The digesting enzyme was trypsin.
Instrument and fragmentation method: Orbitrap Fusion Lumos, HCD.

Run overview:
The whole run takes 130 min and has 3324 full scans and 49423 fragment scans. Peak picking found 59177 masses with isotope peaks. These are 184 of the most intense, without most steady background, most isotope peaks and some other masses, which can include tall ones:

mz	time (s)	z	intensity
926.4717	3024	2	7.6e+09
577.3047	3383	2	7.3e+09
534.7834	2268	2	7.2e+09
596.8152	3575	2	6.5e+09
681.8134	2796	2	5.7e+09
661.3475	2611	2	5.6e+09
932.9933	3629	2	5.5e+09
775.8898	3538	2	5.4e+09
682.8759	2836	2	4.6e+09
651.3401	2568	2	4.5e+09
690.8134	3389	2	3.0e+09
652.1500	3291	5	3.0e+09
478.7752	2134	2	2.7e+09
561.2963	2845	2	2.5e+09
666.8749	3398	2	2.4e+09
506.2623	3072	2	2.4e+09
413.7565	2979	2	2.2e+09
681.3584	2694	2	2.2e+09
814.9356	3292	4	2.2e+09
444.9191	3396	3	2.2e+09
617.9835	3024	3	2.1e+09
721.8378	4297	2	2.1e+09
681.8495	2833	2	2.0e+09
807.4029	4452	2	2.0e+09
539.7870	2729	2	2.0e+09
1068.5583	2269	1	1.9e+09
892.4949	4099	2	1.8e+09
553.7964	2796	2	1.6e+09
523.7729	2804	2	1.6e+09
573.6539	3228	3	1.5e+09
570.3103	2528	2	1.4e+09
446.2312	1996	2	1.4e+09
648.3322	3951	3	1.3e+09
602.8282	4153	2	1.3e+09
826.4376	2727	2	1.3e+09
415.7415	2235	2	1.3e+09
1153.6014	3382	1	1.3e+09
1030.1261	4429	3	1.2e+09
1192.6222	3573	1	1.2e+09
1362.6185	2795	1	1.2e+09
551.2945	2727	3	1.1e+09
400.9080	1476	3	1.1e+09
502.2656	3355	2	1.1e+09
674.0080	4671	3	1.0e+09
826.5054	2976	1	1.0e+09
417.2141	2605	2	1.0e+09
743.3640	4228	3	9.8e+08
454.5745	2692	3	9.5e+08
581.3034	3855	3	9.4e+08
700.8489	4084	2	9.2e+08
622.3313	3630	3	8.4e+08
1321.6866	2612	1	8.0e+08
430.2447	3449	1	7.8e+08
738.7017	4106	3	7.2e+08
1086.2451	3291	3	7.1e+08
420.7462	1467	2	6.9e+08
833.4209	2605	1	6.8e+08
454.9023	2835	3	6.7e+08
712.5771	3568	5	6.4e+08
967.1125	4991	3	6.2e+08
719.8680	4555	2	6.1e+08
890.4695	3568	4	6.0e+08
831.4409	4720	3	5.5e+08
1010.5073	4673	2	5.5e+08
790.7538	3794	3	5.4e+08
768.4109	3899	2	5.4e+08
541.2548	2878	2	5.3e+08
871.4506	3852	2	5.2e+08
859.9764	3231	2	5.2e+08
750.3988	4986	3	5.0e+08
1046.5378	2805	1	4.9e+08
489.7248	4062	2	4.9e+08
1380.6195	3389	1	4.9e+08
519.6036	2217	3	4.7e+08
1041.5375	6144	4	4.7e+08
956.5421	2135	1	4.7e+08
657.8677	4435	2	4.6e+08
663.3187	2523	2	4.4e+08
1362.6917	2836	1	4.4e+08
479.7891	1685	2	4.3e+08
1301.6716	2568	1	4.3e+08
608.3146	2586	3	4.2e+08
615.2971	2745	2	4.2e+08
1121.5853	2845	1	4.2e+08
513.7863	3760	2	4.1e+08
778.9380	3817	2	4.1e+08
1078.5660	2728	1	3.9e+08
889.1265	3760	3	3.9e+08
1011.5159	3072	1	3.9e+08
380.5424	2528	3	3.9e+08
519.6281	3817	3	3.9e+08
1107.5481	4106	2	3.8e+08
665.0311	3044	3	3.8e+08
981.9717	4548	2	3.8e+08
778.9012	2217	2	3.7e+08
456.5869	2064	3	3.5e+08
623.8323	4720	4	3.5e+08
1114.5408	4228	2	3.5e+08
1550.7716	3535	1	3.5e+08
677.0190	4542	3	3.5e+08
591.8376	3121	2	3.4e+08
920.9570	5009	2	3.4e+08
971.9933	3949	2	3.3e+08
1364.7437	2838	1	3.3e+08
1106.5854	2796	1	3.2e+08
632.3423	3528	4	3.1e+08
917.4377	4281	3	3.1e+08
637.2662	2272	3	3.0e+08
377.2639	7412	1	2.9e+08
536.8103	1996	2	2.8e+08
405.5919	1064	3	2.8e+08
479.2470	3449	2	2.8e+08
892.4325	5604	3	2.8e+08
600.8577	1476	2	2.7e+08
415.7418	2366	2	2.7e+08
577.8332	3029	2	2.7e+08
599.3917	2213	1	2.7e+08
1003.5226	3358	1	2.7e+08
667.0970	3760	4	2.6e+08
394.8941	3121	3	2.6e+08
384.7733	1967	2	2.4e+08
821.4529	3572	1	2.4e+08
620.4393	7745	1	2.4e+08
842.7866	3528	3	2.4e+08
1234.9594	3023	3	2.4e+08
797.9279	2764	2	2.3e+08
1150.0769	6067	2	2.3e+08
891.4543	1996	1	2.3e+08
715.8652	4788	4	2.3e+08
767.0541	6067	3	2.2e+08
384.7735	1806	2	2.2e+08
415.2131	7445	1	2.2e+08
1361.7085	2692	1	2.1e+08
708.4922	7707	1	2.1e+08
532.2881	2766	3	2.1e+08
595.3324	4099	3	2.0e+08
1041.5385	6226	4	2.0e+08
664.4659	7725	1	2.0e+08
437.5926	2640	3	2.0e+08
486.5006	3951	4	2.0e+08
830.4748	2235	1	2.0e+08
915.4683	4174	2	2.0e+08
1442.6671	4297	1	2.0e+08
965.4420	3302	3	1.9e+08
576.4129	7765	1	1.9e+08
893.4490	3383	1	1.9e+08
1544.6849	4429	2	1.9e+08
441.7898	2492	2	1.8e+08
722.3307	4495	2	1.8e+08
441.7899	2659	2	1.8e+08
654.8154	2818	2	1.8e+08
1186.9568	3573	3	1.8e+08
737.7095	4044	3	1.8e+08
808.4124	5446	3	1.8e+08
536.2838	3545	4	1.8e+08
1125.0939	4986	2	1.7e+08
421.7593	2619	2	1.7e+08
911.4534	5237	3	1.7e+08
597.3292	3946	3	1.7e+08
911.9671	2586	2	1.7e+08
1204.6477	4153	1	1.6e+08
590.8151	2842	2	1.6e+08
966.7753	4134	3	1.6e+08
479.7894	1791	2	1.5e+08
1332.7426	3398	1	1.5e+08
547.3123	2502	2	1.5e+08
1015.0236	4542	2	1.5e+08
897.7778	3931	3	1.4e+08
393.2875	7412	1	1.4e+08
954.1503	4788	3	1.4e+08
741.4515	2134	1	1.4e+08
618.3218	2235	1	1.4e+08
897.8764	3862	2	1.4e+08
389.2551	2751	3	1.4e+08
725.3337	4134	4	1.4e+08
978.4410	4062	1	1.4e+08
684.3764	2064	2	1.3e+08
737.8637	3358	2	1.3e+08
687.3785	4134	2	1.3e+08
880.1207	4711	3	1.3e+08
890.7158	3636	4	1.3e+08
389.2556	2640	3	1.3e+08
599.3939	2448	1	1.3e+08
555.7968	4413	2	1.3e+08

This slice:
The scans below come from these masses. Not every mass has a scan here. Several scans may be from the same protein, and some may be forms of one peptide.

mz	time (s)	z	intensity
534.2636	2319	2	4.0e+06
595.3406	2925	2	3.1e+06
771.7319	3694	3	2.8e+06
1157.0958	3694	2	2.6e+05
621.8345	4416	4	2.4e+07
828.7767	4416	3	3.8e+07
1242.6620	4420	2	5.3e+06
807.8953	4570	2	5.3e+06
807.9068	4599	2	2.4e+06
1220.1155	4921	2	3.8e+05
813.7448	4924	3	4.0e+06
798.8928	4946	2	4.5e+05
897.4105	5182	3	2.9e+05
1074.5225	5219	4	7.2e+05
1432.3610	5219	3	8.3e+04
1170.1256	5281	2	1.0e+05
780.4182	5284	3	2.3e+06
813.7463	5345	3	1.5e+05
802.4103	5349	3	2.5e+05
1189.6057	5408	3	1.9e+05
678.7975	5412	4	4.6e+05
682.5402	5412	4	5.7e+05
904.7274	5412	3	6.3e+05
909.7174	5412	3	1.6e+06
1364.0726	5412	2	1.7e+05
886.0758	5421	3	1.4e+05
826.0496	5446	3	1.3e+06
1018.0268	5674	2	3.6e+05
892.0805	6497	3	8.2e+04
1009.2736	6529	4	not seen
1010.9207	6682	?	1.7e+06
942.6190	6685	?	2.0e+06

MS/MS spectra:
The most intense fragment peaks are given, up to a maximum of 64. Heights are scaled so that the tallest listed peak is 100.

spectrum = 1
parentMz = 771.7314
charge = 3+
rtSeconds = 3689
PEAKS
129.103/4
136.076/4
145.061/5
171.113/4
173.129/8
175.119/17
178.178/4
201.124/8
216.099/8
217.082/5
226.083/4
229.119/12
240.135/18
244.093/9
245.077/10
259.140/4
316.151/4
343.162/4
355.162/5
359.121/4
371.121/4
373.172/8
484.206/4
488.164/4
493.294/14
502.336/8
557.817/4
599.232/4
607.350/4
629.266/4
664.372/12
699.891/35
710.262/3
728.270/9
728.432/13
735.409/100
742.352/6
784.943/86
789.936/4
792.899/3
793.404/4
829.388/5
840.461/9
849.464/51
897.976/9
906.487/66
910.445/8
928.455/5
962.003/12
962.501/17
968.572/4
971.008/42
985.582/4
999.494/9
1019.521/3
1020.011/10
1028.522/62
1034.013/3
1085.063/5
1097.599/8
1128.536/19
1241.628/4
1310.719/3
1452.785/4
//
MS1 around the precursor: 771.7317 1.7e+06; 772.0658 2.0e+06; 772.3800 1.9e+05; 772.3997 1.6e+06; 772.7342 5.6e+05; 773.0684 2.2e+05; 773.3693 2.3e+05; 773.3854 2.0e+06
Ranked matches:
- GSLDENEVAANVETRPELITR - 0.99
Matched peaks:
175.12	y1
502.34	y4
728.43	y6
985.58	y8
493.29	y8 2+
557.82	y9 2+
607.35	y10 2+
664.37	y11 2+
699.89	y12 2+
735.41	y13 2+
784.94	y14 2+
849.46	y15 2+
906.49	y16 2+
971.01	y17 2+
1028.52	y18 2+
1085.06	y19 2+
145.06	b2
373.17	b4
259.14	y2-NH3
1097.60	y9-NH3
1310.72	y11-NH3
1452.79	y13-NH3
840.46	y15-H2O 2+
897.98	y16-NH3 2+
962.00	y17-H2O 2+
962.50	y17-NH3 2+
1020.01	y18-NH3 2+
240.14	b3-H2O
355.16	b4-H2O
484.21	b5-H2O
599.23	b6-NH3
728.27	b7-NH3
171.11	internal VA
173.13	internal SL-CO
201.12	internal SL
216.10	internal EN-CO
217.08	internal DE-CO
226.08	internal EN-H2O
229.12	internal LD
244.09	internal EN
245.08	internal DE
316.15	internal SLD
343.16	internal NEV
359.12	internal DEN
488.16	internal DENE

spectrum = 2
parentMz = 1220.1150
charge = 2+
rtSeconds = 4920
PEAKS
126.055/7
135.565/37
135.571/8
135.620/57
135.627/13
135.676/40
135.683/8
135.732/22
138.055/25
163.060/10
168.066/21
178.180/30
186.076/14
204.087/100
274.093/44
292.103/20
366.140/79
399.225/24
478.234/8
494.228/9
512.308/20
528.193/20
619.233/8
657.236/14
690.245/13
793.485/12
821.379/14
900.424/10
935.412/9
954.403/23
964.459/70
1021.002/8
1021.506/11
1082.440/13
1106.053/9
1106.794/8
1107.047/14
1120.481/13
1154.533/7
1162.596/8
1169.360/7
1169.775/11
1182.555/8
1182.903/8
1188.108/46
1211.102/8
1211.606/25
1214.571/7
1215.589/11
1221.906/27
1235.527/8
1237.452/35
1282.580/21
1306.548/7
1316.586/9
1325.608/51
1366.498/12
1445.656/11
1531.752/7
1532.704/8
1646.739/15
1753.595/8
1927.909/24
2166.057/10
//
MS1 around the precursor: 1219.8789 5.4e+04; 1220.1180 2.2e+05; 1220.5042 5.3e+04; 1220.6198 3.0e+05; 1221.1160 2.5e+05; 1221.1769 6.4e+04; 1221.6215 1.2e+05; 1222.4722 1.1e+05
Ranked matches:
- DIGLIPAINSPGHMDAM[+15.9949]LVAMEK - 0.45
- DIGLIPAINSPGHMDAMLVAM[+15.9949]EK - 0.40
- other - 0.15
Matched peaks for the leading candidate:
478.23	y4
1154.53	y10
1445.66	y13
1532.70	y14
1646.74	y15
1927.91	y18
964.46	y18 2+
1021.00	y19 2+
1106.05	y21 2+
1162.60	y22 2+
399.23	b4
512.31	b5
793.49	b8
1531.75	b15
1188.11	prec-CH4SO 2+
1211.10	prec-H2O 2+
1211.61	prec-NH3 2+
1021.51	y19 2+ iso1

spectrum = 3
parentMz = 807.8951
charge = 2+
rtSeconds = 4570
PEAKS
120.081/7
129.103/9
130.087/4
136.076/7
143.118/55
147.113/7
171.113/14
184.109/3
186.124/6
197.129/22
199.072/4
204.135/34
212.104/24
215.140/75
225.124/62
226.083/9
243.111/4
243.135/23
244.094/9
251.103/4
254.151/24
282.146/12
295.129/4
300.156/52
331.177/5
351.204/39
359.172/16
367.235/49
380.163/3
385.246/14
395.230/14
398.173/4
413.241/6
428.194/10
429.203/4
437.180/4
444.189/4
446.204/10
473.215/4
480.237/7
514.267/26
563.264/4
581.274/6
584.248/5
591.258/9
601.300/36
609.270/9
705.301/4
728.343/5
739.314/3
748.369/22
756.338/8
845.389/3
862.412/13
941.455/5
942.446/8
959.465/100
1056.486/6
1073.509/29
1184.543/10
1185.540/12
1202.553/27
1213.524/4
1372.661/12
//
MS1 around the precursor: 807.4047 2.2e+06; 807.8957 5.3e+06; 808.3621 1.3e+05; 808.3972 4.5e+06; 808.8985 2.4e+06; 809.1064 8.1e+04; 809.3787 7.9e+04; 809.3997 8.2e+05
Ranked matches:
- ELGIQ[+0.9840]NPNFSYFGK - 0.98
Matched peaks:
147.11	y1
204.14	y2
351.20	y3
514.27	y4
601.30	y5
748.37	y6
862.41	y7
959.47	y8
480.24	y8 2+
1073.51	y9
1202.55	y10
1372.66	y12
243.14	b2
300.16	b3
413.24	b4
129.10	y1-H2O
130.09	y1-NH3
186.12	y2-H2O
845.39	y7-NH3
941.46	y8-H2O
942.45	y8-NH3
1056.49	y9-NH3
1184.54	y10-H2O
225.12	b2-H2O
282.15	b3-H2O
395.23	b4-H2O
215.14	a2
385.25	a4
143.12	internal LG-CO
171.11	internal LG
184.11	internal NP-CO
212.10	internal NP
244.09	internal Q[+0.9840]N
251.10	internal SY
359.17	internal PNF
380.16	internal FSY-H2O
398.17	internal FSY
446.20	internal PNFS
473.22	internal NPNF
609.27	internal PNFSY
756.34	internal PNFSYF
120.08	immonium F
136.08	immonium Y
1185.54	y10-H2O iso1

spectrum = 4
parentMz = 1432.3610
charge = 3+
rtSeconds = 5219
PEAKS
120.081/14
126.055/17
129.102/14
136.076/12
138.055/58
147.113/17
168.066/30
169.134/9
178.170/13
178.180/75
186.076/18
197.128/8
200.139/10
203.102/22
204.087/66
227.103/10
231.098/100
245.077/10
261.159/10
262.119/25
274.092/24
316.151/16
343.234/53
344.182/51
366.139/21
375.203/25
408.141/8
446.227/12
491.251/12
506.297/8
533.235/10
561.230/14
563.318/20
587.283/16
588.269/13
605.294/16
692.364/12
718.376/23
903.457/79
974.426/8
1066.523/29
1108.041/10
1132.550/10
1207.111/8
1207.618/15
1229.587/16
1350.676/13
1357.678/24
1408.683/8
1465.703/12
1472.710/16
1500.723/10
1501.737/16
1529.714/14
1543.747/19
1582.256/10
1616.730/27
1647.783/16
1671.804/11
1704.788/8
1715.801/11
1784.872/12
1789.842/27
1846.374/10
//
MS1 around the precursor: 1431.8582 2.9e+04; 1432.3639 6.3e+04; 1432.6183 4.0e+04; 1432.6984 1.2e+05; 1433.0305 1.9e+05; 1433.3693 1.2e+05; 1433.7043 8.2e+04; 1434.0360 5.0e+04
Ranked matches:
- TEIFNIGLDEYANDATDAKGWSVLQADKYYPNEGYPVK - 0.99
Matched peaks:
147.11	y1
343.23	y3
506.30	y4
563.32	y5
692.36	y6
903.46	y8
1066.52	y9
1229.59	y10
1357.68	y11
1472.71	y12
1543.75	y13
1671.80	y14
1784.87	y15
1207.11	y21 2+
1350.68	y24 2+
1500.72	y27 2+
1582.26	y28 2+
231.10	b2
344.18	b3
491.25	b4
605.29	b5
718.38	b6
1132.55	b10
129.10	y1-H2O
587.28	b5-H2O
588.27	b5-NH3
203.10	a2
169.13	internal PV-CO
197.13	internal PV
200.14	internal AK
245.08	internal DE
261.16	internal IF
262.12	internal FN
375.20	internal IFN
408.14	internal DEY
561.23	internal PNEGY
120.08	immonium F
136.08	immonium Y
1207.62	y21 2+ iso1

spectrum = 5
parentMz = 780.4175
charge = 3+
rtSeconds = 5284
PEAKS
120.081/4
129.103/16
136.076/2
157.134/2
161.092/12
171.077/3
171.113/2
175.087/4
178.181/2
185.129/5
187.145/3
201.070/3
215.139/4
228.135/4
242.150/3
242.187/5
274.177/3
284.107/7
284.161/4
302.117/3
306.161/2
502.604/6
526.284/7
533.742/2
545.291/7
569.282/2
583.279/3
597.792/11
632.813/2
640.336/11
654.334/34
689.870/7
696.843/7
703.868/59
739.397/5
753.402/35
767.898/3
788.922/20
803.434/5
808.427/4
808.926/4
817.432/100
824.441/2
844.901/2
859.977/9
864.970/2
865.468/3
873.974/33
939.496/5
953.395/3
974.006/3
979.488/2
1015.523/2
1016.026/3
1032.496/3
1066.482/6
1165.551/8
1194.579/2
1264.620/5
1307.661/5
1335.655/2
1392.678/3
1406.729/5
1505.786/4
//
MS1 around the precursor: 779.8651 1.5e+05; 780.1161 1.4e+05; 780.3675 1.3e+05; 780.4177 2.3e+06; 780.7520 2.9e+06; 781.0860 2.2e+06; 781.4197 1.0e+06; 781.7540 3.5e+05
Ranked matches:
- KLPETGTHDSAGLVVAGLMSTLAA - 0.99
Matched peaks:
161.09	y2
274.18	y3
242.19	b2
979.49	b9
569.28	b11 2+
1194.58	b12
597.79	b12 2+
1307.66	b13
654.33	b13 2+
1406.73	b14
703.87	b14 2+
1505.79	b15
753.40	b15 2+
788.92	b16 2+
817.43	b17 2+
873.97	b18 2+
939.50	b19 2+
808.43	b17-H2O 2+
808.93	b17-NH3 2+
864.97	b18-H2O 2+
865.47	b18-NH3 2+
974.01	b20-H2O 2+
157.13	internal LA-CO
171.11	internal GL
185.13	internal LA
187.15	internal TL-CO
215.14	internal TL
228.14	internal VAG
242.15	internal AGL

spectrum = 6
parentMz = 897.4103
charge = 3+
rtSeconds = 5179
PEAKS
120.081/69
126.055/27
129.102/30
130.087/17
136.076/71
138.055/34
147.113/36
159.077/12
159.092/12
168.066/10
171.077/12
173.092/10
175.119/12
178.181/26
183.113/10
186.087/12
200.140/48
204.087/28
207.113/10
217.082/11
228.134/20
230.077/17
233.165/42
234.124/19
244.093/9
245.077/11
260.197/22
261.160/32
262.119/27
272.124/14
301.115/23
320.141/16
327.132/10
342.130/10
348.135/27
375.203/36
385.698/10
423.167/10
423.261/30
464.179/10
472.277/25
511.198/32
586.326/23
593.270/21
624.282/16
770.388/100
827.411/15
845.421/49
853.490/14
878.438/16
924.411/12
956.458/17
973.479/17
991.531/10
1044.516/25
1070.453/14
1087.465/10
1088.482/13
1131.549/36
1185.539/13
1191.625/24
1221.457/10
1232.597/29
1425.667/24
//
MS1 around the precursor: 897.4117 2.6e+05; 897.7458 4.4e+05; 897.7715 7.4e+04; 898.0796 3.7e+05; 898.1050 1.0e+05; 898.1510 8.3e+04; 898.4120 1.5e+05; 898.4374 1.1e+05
Ranked matches:
- IFNFGTDEYANDATSAQGW[+15.9949]YYLK - 0.75
- other - 0.25
Matched peaks:
147.11	y1
260.20	y2
423.26	y3
586.33	y4
845.42	y6
973.48	y7
1044.52	y8
1131.55	y9
1232.60	y10
261.16	b2
375.20	b3
924.41	b8
1087.47	b9
129.10	y1-H2O
130.09	y1-NH3
956.46	y7-NH3
1070.45	b9-NH3
233.17	a2
159.08	internal GT
173.09	internal AT
186.09	internal AN
217.08	internal TD
230.08	internal ND
234.12	internal FN-CO
245.08	internal DE
262.12	internal FN
301.12	internal AND
327.13	internal YY
423.17	internal GW[+15.9949]Y
464.18	internal YAND
120.08	immonium F
136.08	immonium Y
159.09	immonium W

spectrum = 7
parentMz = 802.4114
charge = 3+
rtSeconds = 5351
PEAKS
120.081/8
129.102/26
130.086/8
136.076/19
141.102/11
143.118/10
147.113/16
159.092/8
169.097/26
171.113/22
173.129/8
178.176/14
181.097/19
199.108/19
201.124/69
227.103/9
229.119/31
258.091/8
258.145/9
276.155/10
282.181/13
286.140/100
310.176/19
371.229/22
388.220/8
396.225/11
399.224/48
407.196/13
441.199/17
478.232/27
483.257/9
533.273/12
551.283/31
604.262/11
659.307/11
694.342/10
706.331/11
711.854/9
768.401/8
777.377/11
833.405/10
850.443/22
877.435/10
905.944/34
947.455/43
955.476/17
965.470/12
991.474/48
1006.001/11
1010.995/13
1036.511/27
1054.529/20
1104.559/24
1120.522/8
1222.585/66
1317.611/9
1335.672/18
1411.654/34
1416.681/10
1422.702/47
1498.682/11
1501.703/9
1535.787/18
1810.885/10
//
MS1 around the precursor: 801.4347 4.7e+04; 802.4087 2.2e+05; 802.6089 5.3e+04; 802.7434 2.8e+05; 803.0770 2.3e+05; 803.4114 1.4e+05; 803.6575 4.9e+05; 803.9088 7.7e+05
Ranked matches:
- DIGLIPAINSPGHMD[-18.0106]AMLVAMEK - 0.75
- other - 0.25
Matched peaks:
147.11	y1
276.16	y2
407.20	y3
478.23	y4
1120.52	y10
1411.65	y13
706.33	y13 2+
1498.68	y14
947.46	y18 2+
229.12	b2
286.14	b3
399.22	b4
129.10	y1-H2O
130.09	y1-NH3
1810.89	b18-H2O
201.12	a2
258.15	a3
371.23	a4
282.18	internal IPA
396.23	internal PAIN
483.26	internal PAINS

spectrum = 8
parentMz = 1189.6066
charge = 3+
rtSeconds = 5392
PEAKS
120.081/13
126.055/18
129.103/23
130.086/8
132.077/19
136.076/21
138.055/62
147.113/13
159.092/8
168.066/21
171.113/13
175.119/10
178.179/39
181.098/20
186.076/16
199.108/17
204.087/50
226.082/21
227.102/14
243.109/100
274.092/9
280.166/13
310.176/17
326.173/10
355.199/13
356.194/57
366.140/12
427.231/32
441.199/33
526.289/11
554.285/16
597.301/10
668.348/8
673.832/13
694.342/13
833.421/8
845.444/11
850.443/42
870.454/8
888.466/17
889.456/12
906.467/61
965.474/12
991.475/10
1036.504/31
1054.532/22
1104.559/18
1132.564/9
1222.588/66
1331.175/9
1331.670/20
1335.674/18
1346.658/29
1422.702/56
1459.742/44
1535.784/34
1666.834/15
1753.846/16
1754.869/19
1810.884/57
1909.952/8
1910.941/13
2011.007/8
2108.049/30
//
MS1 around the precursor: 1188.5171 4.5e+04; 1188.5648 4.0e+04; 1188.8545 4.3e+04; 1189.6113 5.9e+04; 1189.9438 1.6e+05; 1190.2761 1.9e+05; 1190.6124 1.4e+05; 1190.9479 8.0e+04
Ranked matches:
- NQLASTKYPEVDLPTVGSMLSIWADRPSAEYK - 0.99
Matched peaks:
147.11	y1
310.18	y2
694.34	y6
850.44	y7
965.47	y8
1036.50	y9
1222.59	y10
1335.67	y11
668.35	y11 2+
1422.70	y12
1535.78	y13
1666.83	y14
1753.85	y15
1810.88	y16
1909.95	y17
2011.01	y18
2108.05	y19
1054.53	y19 2+
1331.18	y24 2+
243.11	b2
356.19	b3
427.23	b4
906.47	b8
1132.56	b10
1346.66	b12
673.83	b12 2+
1459.74	b13
129.10	y1-H2O
130.09	y1-NH3
833.42	y7-NH3
226.08	b2-NH3
597.30	b6-H2O
888.47	b8-H2O
870.45	b16-NH3 2+
171.11	internal PT-CO
181.10	internal PT-H2O
199.11	internal PT
227.10	internal PE
326.17	internal PEV
355.20	internal PTVG
441.20	internal PEVD
554.29	internal PEVDL
136.08	immonium Y
159.09	immonium W
1331.67	y24 2+ iso1
1910.94	y17 iso1

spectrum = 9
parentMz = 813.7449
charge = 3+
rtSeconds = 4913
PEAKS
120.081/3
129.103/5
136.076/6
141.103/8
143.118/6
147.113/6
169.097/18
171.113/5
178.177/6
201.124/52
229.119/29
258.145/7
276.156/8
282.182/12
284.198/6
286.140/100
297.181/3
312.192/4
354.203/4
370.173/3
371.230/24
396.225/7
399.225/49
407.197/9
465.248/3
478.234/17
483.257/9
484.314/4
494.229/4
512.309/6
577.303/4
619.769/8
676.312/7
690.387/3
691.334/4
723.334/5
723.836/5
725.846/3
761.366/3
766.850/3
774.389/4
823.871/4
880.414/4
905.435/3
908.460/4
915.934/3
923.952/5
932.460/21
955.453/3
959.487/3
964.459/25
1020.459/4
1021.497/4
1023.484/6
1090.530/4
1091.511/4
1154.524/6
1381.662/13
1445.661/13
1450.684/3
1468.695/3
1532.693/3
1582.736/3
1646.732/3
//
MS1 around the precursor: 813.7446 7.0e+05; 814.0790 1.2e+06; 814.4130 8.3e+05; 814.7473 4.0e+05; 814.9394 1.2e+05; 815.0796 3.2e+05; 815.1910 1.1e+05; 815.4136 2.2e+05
Ranked matches:
- DIGLIPAINSPGHMDAM[+15.9949]LVAMEK - 0.99
Matched peaks:
147.11	y1
276.16	y2
407.20	y3
478.23	y4
577.30	y5
690.39	y6
908.46	y8
1023.48	y9
1154.52	y10
1445.66	y13
723.33	y13 2+
1532.69	y14
766.85	y14 2+
1646.73	y15
823.87	y15 2+
880.41	y16 2+
915.93	y17 2+
964.46	y18 2+
229.12	b2
286.14	b3
399.23	b4
512.31	b5
129.10	y1-H2O
959.49	y9-CH4SO
1090.53	y10-CH4SO
1381.66	y13-CH4SO
691.33	y13-CH4SO 2+
1468.70	y14-CH4SO
1582.74	y15-CH4SO
932.46	y18-CH4SO 2+
955.45	y18-H2O 2+
201.12	a2
258.15	a3
371.23	a4
484.31	a5
141.10	internal PA-CO
143.12	internal IG-CO
169.10	internal PA
171.11	internal IG
282.18	internal IPA
284.20	internal IGL
396.23	internal PAIN
483.26	internal PAINS
723.84	y13 2+ iso1

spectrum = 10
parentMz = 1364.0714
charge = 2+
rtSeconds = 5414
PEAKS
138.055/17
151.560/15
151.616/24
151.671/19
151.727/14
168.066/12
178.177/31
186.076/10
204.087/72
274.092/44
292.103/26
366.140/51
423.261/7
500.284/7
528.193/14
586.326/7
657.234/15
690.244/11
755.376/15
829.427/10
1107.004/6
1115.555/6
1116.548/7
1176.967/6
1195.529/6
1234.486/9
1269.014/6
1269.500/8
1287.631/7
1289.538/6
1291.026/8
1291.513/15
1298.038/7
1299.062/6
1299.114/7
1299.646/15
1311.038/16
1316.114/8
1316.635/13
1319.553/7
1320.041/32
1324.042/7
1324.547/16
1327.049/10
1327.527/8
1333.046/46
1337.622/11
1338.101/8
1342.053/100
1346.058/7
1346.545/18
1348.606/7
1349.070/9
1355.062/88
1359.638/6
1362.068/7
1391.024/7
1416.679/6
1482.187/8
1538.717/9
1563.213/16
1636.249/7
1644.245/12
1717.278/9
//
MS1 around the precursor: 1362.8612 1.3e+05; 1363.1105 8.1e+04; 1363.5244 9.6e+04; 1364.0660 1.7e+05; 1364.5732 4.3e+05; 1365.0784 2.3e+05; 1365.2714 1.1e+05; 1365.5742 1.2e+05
Ranked matches:
- IFNFGTDEYANDATSAQGWYYLK with an iron(III) ion in place of three protons (+52.911 Da); the site is not settled - 0.40
- other - 0.60
Matched peaks:
423.26	y3
586.33	y4
829.43	y6
1115.56	y9
1287.63	y11
1176.97	y20 2+
755.38	y5-NH3
1355.06	prec-H2O 2+

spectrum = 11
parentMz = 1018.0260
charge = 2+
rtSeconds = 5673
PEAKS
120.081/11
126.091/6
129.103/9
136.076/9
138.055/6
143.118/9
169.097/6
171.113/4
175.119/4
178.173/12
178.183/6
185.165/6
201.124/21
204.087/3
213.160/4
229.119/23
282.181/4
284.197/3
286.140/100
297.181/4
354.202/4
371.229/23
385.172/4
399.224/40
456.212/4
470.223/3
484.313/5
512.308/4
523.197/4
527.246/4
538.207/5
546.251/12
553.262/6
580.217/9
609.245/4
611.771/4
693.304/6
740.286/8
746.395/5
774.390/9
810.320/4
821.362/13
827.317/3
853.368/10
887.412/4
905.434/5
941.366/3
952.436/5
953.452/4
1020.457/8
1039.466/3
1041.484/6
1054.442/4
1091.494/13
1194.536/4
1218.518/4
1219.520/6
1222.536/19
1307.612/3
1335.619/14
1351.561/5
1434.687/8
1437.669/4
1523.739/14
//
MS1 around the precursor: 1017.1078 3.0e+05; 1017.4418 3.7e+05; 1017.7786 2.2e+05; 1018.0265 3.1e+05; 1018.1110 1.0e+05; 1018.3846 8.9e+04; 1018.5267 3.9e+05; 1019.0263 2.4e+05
Compared with scan 9, the neutral mass is about 404.18 Da lighter. Recurring here: that scan's b2, b3, b4 and b5. Moved by the same mass: scan 9's y13 to 1041.48 (y10 here).
Ranked matches:
- DIGLIPAINSPGHMDAMLVA - 0.75
- other - 0.25
Matched peaks:
887.41	y8
1041.48	y10
1523.74	y15
229.12	b2
286.14	b3
399.22	b4
512.31	b5
171.11	y2-H2O
284.20	y3-H2O
201.12	a2
371.23	a4
484.31	a5
282.18	internal IPA
538.21	internal PGHMD
609.25	internal PGHMDA

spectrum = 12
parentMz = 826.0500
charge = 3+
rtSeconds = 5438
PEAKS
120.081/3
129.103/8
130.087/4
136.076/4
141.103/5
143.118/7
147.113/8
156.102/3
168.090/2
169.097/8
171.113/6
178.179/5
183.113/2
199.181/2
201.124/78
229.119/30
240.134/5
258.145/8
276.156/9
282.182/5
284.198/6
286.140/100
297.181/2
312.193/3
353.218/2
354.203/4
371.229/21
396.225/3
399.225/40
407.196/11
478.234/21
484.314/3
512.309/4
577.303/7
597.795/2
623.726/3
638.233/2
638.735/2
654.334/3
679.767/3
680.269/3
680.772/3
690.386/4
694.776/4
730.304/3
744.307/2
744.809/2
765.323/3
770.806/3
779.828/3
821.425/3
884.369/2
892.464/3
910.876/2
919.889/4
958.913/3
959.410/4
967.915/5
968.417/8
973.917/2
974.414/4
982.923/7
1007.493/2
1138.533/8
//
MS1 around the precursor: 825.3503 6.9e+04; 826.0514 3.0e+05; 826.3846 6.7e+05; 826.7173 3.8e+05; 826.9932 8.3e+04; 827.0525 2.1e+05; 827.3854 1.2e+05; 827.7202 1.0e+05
Ranked matches: none found

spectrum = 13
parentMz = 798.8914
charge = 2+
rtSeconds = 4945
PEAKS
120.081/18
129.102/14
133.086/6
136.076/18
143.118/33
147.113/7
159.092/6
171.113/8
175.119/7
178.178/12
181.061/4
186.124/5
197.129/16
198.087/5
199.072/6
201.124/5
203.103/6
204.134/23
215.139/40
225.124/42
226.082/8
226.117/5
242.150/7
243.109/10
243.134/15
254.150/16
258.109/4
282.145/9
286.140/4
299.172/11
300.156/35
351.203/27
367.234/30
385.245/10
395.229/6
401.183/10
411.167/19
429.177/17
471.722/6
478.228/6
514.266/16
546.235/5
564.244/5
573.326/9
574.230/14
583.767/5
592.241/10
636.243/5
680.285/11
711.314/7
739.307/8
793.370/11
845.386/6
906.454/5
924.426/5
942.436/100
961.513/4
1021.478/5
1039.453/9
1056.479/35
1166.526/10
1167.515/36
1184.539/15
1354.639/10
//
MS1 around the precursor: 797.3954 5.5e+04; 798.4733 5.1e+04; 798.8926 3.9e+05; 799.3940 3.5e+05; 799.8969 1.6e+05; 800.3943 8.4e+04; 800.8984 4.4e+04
Relative to scan 3, this peptide measures about 18.01 Da lighter. Recurring here: scan 3's b2, b3, y1, y2, y3 and y4. Shifted by that mass: scan 3's y10 to 1184.54, y12 to 1354.64.
Ranked matches:
- ELGIQNPN[-17.0265]FSYFGK - 0.70
- other - 0.30
Matched peaks:
147.11	y1
204.13	y2
351.20	y3
514.27	y4
845.39	y7
942.44	y8
471.72	y8 2+
1056.48	y9
1184.54	y10
1354.64	y12
243.13	b2
300.16	b3
129.10	y1-H2O
186.12	y2-H2O
924.43	y8-H2O
1039.45	y9-NH3
1166.53	y10-H2O
1167.52	y10-NH3
583.77	y10-H2O 2+
225.12	b2-H2O
282.15	b3-H2O
395.23	b4-H2O
215.14	a2
143.12	internal LG-CO
171.11	internal LG
242.15	internal IQ
243.11	internal QN
299.17	internal GIQ
429.18	internal PN[-17.0265]FS
592.24	internal PN[-17.0265]FSY
739.31	internal PN[-17.0265]FSYF
120.08	immonium F
136.08	immonium Y

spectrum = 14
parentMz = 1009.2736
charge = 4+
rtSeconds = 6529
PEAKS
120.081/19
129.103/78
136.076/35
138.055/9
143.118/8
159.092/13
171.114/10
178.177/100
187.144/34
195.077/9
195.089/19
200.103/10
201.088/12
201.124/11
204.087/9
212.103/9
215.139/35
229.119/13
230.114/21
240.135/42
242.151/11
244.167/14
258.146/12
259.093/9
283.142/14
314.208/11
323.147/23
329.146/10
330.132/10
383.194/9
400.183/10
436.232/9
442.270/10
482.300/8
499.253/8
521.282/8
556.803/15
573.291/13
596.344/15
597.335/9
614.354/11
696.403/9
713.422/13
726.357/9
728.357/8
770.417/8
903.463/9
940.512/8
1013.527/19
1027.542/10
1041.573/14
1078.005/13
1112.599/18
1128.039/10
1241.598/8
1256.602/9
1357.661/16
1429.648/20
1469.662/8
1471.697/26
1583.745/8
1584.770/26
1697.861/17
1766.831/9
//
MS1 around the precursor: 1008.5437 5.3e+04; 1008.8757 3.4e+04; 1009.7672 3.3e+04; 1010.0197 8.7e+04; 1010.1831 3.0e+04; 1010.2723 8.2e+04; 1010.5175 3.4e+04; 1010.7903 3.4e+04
Ranked matches:
- TLVNSVVAQEAVTQIVEVGTMVTHVGDENGQAAIAEEKP - 0.90
Matched peaks:
244.17	y2
573.29	y5
1013.53	y10
1256.60	y12
215.14	b2
314.21	b3
614.35	b6
713.42	b7
1041.57	b10
1112.60	b11
596.34	b6-H2O
597.34	b6-NH3
696.40	b7-NH3
187.14	a2
240.14	internal VGT-H2O
258.15	internal VGT
329.15	internal AQE
330.13	internal AEE
400.18	internal AQEA
442.27	internal VTQI

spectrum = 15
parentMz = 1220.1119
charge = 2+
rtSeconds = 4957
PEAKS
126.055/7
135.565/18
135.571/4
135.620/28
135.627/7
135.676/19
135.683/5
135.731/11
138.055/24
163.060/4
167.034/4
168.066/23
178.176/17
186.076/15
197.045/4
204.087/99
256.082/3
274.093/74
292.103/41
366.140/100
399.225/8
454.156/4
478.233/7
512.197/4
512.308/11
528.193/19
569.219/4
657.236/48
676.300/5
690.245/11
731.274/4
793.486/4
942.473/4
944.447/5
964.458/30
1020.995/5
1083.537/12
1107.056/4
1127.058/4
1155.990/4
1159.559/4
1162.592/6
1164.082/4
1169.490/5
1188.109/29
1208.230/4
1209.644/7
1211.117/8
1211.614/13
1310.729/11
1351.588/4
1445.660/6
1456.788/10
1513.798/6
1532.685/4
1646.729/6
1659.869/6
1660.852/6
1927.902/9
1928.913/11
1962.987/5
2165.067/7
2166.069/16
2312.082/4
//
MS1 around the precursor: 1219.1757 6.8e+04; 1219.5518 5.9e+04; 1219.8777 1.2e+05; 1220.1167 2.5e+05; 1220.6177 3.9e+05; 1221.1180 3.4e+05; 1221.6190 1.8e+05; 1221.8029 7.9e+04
Ranked matches:
- DIGLIPAINSPGHM[+15.9949]DAMLVAMEK - 0.45
- DIGLIPAINSPGHMDAM[+15.9949]LVAMEK - 0.40
Matched peaks for the leading candidate:
478.23	y4
1445.66	y13
1532.69	y14
1646.73	y15
1927.90	y18
964.46	y18 2+
1021.00	y19 2+
1162.59	y22 2+
399.23	b4
512.31	b5
793.49	b8
1188.11	prec-CH4SO 2+
1211.12	prec-H2O 2+
1211.61	prec-H2O 2+ iso1
1928.91	y18 iso1

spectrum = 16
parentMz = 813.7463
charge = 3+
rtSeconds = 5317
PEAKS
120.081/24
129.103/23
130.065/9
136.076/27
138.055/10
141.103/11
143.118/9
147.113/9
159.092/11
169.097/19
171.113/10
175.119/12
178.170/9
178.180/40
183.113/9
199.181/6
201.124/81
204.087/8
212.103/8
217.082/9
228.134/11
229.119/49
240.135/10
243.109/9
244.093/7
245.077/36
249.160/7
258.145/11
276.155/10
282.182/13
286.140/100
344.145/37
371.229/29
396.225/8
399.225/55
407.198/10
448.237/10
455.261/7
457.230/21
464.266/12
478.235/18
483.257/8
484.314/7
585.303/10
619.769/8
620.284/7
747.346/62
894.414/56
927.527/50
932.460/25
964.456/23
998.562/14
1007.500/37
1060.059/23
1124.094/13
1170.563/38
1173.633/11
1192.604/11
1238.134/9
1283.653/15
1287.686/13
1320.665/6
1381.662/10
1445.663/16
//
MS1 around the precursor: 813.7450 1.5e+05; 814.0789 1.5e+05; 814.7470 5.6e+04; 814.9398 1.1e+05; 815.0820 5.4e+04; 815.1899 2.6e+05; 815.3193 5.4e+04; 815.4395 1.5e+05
The same precursor as scan 9, but 7 min later. A modification may sit on another residue here, which would move the fragments between the two sites. Recurring here: that scan's b3, b4, y1, y2, y3, y4, y13 and y18 2+.
Ranked matches:
- DIGLIPAINSPGHM[+15.9949]DAMLVAMEK - 0.80
- DIGLIPAINSPGHMDAM[+15.9949]LVAMEK - 0.05
Matched peaks for the leading candidate:
147.11	y1
276.16	y2
407.20	y3
478.24	y4
1007.50	y9
1445.66	y13
964.46	y18 2+
229.12	b2
286.14	b3
399.23	b4
129.10	y1-H2O
1381.66	y13-CH4SO
932.46	y18-CH4SO 2+
201.12	a2
258.15	a3
371.23	a4
282.18	internal IPA
396.23	internal PAIN
483.26	internal PAINS

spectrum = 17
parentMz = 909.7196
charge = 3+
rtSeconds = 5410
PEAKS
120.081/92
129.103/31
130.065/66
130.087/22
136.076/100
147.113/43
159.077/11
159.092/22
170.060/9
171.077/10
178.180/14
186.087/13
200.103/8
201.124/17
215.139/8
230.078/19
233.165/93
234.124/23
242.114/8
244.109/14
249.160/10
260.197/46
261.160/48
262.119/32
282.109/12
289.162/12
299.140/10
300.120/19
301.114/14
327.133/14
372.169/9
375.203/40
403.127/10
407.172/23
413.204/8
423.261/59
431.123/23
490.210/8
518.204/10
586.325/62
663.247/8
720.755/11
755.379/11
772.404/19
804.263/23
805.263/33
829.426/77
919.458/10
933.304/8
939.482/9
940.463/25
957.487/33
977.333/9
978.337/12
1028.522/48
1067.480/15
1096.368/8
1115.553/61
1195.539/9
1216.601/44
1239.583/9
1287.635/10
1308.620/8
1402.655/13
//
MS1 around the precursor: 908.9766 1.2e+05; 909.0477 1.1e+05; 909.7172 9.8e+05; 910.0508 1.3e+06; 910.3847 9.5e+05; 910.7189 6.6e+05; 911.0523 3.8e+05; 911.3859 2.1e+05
Ranked matches:
- IFNFGTDEYANDATSAQGWYYLK plus an iron(III) ion in place of three protons (+52.911 Da), site not determined - 0.90
Matched peaks:
147.11	y1
260.20	y2
423.26	y3
586.33	y4
772.40	y5
829.43	y6
957.49	y7
1028.52	y8
1115.55	y9
1216.60	y10
1287.64	y11
1402.66	y12
261.16	b2
375.20	b3
129.10	y1-H2O
130.09	y1-NH3
755.38	y5-NH3
940.46	y7-NH3
233.17	a2
159.08	internal GT
186.09	internal AN
200.10	internal AQ
230.08	internal ND
234.12	internal FN-CO
244.11	internal GW
262.12	internal FN
299.14	internal YY-CO
301.11	internal AND
327.13	internal YY
372.17	internal QGW
407.17	internal GWY
120.08	immonium F
136.08	immonium Y
159.09	immonium W

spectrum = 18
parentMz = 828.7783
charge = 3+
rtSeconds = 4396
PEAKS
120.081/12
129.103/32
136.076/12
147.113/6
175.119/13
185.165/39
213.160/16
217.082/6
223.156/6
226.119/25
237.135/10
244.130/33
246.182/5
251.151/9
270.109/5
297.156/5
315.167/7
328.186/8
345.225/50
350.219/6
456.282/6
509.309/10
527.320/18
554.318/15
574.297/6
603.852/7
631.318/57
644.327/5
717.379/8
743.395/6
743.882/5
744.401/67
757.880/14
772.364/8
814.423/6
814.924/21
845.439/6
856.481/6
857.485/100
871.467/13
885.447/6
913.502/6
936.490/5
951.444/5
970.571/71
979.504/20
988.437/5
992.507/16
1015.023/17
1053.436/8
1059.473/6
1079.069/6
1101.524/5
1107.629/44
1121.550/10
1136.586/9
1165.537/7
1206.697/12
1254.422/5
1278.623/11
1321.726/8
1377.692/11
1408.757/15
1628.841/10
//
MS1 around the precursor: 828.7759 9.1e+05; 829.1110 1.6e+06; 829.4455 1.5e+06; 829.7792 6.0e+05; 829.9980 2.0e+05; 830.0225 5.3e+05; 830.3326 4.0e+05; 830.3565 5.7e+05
Ranked matches:
- IVDKASELGYSDVHLLLGNDGLR - 0.99
Matched peaks:
175.12	y1
345.23	y3
574.30	y5
631.32	y6
744.40	y7
857.49	y8
970.57	y9
1107.63	y10
554.32	y10 2+
1206.70	y11
603.85	y11 2+
1321.73	y12
1408.76	y13
1628.84	y15
814.92	y15 2+
871.47	y16 2+
979.50	y18 2+
1015.02	y19 2+
1079.07	y20 2+
1136.59	y21 2+
213.16	b2
328.19	b3
456.28	b4
527.32	b5
743.40	b7
856.48	b8
913.50	b9
1278.62	b12
1377.69	b13
757.88	b14 2+
814.42	b15 2+
509.31	b5-H2O
185.17	a2
217.08	internal SE
223.16	internal HL-CO
237.14	internal VH
244.13	internal DK
251.15	internal HL
315.17	internal DKA
350.22	internal VHL
136.08	immonium Y

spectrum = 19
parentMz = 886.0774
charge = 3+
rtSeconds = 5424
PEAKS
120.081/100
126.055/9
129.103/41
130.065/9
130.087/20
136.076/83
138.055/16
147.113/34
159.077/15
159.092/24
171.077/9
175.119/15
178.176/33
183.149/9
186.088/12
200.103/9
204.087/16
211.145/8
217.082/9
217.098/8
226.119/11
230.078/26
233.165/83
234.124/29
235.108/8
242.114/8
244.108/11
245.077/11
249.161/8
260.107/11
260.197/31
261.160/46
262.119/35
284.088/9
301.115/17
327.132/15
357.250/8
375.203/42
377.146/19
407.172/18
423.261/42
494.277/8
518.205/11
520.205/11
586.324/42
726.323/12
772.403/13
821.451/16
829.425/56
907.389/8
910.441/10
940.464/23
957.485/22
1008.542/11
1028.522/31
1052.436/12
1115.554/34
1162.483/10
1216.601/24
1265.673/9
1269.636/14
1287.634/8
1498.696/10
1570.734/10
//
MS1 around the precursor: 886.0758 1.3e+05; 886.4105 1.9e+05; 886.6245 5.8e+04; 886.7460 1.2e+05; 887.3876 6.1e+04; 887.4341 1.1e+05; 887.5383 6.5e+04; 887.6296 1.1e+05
Against scan 17, the neutral mass is about 70.93 Da lighter. Recurring here: that scan's y4, y5, y6, y7, y8, y9, y10 and y11.
Ranked matches:
- IFNFGTDEYAND[-18.0106]ATSAQGWYYLK - 0.50
- IFNFGTD[-18.0106]EYANDATSAQGWYYLK - 0.20
- IFNFGT[-18.0106]DEYANDATSAQGWYYLK - 0.05
- other - 0.25
Matched peaks for the leading candidate:
147.11	y1
260.20	y2
423.26	y3
586.32	y4
772.40	y5
829.43	y6
957.49	y7
1028.52	y8
1115.55	y9
1216.60	y10
1287.63	y11
1498.70	y13
261.16	b2
375.20	b3
129.10	y1-H2O
130.09	y1-NH3
940.46	y7-NH3
1269.64	y11-H2O
907.39	b8-NH3
233.17	a2
159.08	internal GT
186.09	internal AN
200.10	internal AQ
217.08	internal TD
234.12	internal FN-CO
235.11	internal YA
244.11	internal GW
245.08	internal DE
262.12	internal FN
327.13	internal YY
407.17	internal GWY
120.08	immonium F
136.08	immonium Y
159.09	immonium W

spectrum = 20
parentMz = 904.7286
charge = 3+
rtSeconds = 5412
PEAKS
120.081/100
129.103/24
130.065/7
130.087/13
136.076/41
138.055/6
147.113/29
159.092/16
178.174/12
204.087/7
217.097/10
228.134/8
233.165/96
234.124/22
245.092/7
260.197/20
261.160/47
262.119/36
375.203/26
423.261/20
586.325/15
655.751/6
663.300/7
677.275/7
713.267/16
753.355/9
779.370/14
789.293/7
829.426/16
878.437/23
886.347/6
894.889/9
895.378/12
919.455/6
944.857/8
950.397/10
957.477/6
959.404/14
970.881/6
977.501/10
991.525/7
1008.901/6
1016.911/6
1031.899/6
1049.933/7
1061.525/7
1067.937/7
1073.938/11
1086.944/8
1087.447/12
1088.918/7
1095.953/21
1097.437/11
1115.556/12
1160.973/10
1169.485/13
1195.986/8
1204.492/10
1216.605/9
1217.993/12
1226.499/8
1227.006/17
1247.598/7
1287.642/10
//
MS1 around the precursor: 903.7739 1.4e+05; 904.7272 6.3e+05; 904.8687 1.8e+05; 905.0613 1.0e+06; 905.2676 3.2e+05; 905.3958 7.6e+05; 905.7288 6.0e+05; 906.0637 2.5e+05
Against scan 17, this peptide measures about 14.97 Da lighter. Shared peaks include that scan's y2, y3, y4, y6, y7, y9, y10 and y11.
Ranked matches:
- IFNFGTDEYANDATSAQGWYYLK, carrying a calcium ion in place of two protons (+37.947 Da) at an undetermined site - 0.90
Matched peaks:
147.11	y1
260.20	y2
423.26	y3
586.33	y4
829.43	y6
957.48	y7
1115.56	y9
1216.61	y10
1287.64	y11
959.40	y16 2+
1016.91	y17 2+
1095.95	y19 2+
1169.49	y20 2+
1226.50	y21 2+
261.16	b2
375.20	b3
129.10	y1-H2O
130.09	y1-NH3
950.40	y16-H2O 2+
1086.94	y19-H2O 2+
1087.45	y19-NH3 2+
1160.97	y20-NH3 2+
1217.99	y21-NH3 2+
233.17	a2
234.12	internal FN-CO
262.12	internal FN
120.08	immonium F
136.08	immonium Y
159.09	immonium W
1227.01	y21 2+ iso1

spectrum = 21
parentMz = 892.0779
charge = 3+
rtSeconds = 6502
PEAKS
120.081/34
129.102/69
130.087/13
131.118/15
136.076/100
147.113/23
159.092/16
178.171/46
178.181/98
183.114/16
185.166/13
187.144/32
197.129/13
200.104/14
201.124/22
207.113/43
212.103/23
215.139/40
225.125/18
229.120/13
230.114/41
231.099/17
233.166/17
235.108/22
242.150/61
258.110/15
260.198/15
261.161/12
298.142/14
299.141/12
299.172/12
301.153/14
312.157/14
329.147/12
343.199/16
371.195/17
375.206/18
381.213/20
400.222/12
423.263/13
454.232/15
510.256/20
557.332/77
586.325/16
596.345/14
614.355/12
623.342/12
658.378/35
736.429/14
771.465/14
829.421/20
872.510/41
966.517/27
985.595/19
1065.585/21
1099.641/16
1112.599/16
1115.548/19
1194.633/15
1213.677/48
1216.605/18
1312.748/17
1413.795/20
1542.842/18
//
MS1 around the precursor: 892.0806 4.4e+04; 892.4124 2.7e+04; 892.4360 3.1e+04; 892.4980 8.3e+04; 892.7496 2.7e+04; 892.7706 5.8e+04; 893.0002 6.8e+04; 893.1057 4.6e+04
Relative to scan 20, this peptide measures about 37.95 Da lighter. Shared peaks include scan 20's b3, y1, y2, y3, y4, y6, y9 and y10.
Ranked matches:
- IFNFGTDEYANDATSAQGWYYLK - 0.90
Matched peaks:
147.11	y1
260.20	y2
423.26	y3
586.33	y4
829.42	y6
1115.55	y9
1216.61	y10
261.16	b2
375.21	b3
129.10	y1-H2O
130.09	y1-NH3
233.17	a2
120.08	immonium F
136.08	immonium Y
159.09	immonium W
Likely interfering peptide: AYYDDPNGTALTQAEVTELIEYAK [z=3] - b2 235.11, y3 381.21, y4 510.26, y5 623.34, y6 736.43, y8 966.52, y9 1065.59, y10 1194.63

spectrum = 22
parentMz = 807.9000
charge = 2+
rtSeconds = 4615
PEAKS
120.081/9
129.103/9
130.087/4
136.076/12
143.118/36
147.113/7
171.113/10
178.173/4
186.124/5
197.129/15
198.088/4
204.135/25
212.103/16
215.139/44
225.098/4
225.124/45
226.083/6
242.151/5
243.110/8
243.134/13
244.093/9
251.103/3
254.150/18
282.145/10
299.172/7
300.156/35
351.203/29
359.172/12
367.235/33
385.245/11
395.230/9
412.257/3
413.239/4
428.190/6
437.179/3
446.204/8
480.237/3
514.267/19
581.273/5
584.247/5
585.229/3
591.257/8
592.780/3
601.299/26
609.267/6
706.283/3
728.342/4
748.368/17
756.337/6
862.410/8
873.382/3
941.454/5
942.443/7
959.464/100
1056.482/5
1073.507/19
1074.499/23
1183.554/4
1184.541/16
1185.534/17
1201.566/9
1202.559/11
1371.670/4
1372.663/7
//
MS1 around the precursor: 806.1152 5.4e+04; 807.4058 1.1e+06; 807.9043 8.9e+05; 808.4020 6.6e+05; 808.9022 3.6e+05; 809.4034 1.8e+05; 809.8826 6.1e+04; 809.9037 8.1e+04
Ranked matches:
- ELGIQNPNFSYFGK isolated at M+1 - 0.80
- ELGIQ[+0.9840]NPNFSYFGK - 0.05
- ELGIQN[+0.9840]PNFSYFGK - 0.05
Matched peaks for the leading candidate:
147.11	y1
204.14	y2
351.20	y3
514.27	y4
601.30	y5
748.37	y6
862.41	y7
959.46	y8
480.24	y8 2+
1073.51	y9
1201.57	y10
1371.67	y12
243.13	b2
300.16	b3
413.24	b4
129.10	y1-H2O
130.09	y1-NH3
186.12	y2-H2O
941.45	y8-H2O
942.44	y8-NH3
1056.48	y9-NH3
1183.55	y10-H2O
1184.54	y10-NH3
225.12	b2-H2O
282.15	b3-H2O
395.23	b4-H2O
215.14	a2
385.25	a4
143.12	internal LG-CO
171.11	internal LG
212.10	internal NP
242.15	internal IQ
243.11	internal QN
251.10	internal SY
299.17	internal GIQ
359.17	internal PNF
412.26	internal LGIQ
446.20	internal PNFS
609.27	internal PNFSY
756.34	internal PNFSYF
120.08	immonium F
136.08	immonium Y
1185.53	y10-NH3 iso1
1202.56	y10 iso1
1372.66	y12 iso1

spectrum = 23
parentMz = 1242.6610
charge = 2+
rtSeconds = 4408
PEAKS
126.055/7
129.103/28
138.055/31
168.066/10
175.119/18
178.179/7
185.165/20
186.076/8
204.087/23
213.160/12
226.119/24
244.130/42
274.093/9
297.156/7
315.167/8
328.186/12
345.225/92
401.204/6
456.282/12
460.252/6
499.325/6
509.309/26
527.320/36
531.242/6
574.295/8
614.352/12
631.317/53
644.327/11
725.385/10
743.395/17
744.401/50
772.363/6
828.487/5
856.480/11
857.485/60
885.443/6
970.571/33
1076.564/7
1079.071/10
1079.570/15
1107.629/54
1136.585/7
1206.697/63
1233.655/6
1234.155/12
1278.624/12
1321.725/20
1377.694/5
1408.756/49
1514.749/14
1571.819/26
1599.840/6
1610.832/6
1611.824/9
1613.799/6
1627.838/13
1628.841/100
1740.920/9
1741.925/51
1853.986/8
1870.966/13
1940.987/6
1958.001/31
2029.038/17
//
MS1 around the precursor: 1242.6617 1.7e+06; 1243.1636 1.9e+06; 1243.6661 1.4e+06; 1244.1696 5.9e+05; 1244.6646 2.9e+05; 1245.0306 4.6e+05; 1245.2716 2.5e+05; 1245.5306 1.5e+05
The same neutral mass as scan 18, at another charge and at about the same time. The peaks in common include that scan's y9, y10, y11, y12, y13, y15, y20 2+ and y21 2+.
Ranked matches:
- IVDKASELGYSDVHLLLGNDGLR - 0.99
Matched peaks:
175.12	y1
345.23	y3
460.25	y4
574.30	y5
631.32	y6
744.40	y7
857.49	y8
970.57	y9
1107.63	y10
1206.70	y11
1321.73	y12
1408.76	y13
1571.82	y14
1628.84	y15
1741.93	y16
1870.97	y17
1958.00	y18
2029.04	y19
1079.07	y20 2+
1136.59	y21 2+
213.16	b2
328.19	b3
456.28	b4
527.32	b5
614.35	b6
743.40	b7
856.48	b8
1076.56	b10
1278.62	b12
1377.69	b13
1514.75	b14
1627.84	b15
1740.92	b16
1611.82	y15-NH3
1940.99	y18-NH3
509.31	b5-H2O
725.39	b7-H2O
185.17	a2
499.33	a5
828.49	a8
1599.84	a15
1233.66	prec-H2O 2+
1234.16	prec-NH3 2+
244.13	internal DK
315.17	internal DKA
401.20	internal ASEL
1079.57	y20 2+ iso1

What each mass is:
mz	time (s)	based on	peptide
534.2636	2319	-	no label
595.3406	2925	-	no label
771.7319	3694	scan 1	GSLDENEVAANVETRPELITR
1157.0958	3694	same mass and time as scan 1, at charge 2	GSLDENEVAANVETRPELITR
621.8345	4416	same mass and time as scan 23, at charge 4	IVDKASELGYSDVHLLLGNDGLR
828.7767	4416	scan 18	IVDKASELGYSDVHLLLGNDGLR
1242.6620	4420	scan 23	IVDKASELGYSDVHLLLGNDGLR
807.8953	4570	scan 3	ELGIQ[+0.9840]NPNFSYFGK
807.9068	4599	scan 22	ELGIQNPNFSYFGK isolated at M+1 (modification uncertain)
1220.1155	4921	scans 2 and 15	DIGLIPAINSPGHM[+15.9949]DAMLVAMEK (site uncertain)
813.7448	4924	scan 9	DIGLIPAINSPGHMDAM[+15.9949]LVAMEK
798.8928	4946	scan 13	ELGIQNPN[-17.0265]FSYFGK (uncertain)
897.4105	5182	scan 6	IFNFGTDEYANDATSAQGW[+15.9949]YYLK (uncertain)
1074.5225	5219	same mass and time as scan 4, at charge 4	TEIFNIGLDEYANDATDAKGWSVLQADKYYPNEGYPVK
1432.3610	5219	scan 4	TEIFNIGLDEYANDATDAKGWSVLQADKYYPNEGYPVK
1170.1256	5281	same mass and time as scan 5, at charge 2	KLPETGTHDSAGLVVAGLMSTLAA
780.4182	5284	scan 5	KLPETGTHDSAGLVVAGLMSTLAA
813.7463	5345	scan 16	DIGLIPAINSPGHM[+15.9949]DAMLVAMEK (site uncertain)
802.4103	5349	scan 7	DIGLIPAINSPGHMD[-18.0106]AMLVAMEK (uncertain)
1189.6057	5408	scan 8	NQLASTKYPEVDLPTVGSMLSIWADRPSAEYK
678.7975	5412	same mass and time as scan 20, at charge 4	IFNFGTDEYANDATSAQGWYYLK with a calcium ion in place of two protons (+37.947 Da) (unlocalised)
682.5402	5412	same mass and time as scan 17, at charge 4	IFNFGTDEYANDATSAQGWYYLK plus an iron(III) ion in place of three protons (+52.911 Da), site not determined
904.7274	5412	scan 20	IFNFGTDEYANDATSAQGWYYLK plus a calcium ion in place of two protons (+37.947 Da), site not determined
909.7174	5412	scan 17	IFNFGTDEYANDATSAQGWYYLK and an iron(III) ion in place of three protons (+52.911 Da), position not fixed by the fragments
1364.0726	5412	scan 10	IFNFGTDEYANDATSAQGWYYLK with an iron(III) ion in place of three protons (+52.911 Da) (unlocalised) (only a guess)
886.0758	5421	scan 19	IFNFGTDEYAND[-18.0106]ATSAQGWYYLK (uncertain)
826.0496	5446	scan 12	no label
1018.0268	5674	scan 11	DIGLIPAINSPGHMDAMLVA (uncertain)
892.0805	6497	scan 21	IFNFGTDEYANDATSAQGWYYLK
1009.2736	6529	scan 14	TLVNSVVAQEAVTQIVEVGTMVTHVGDENGQAAIAEEKP
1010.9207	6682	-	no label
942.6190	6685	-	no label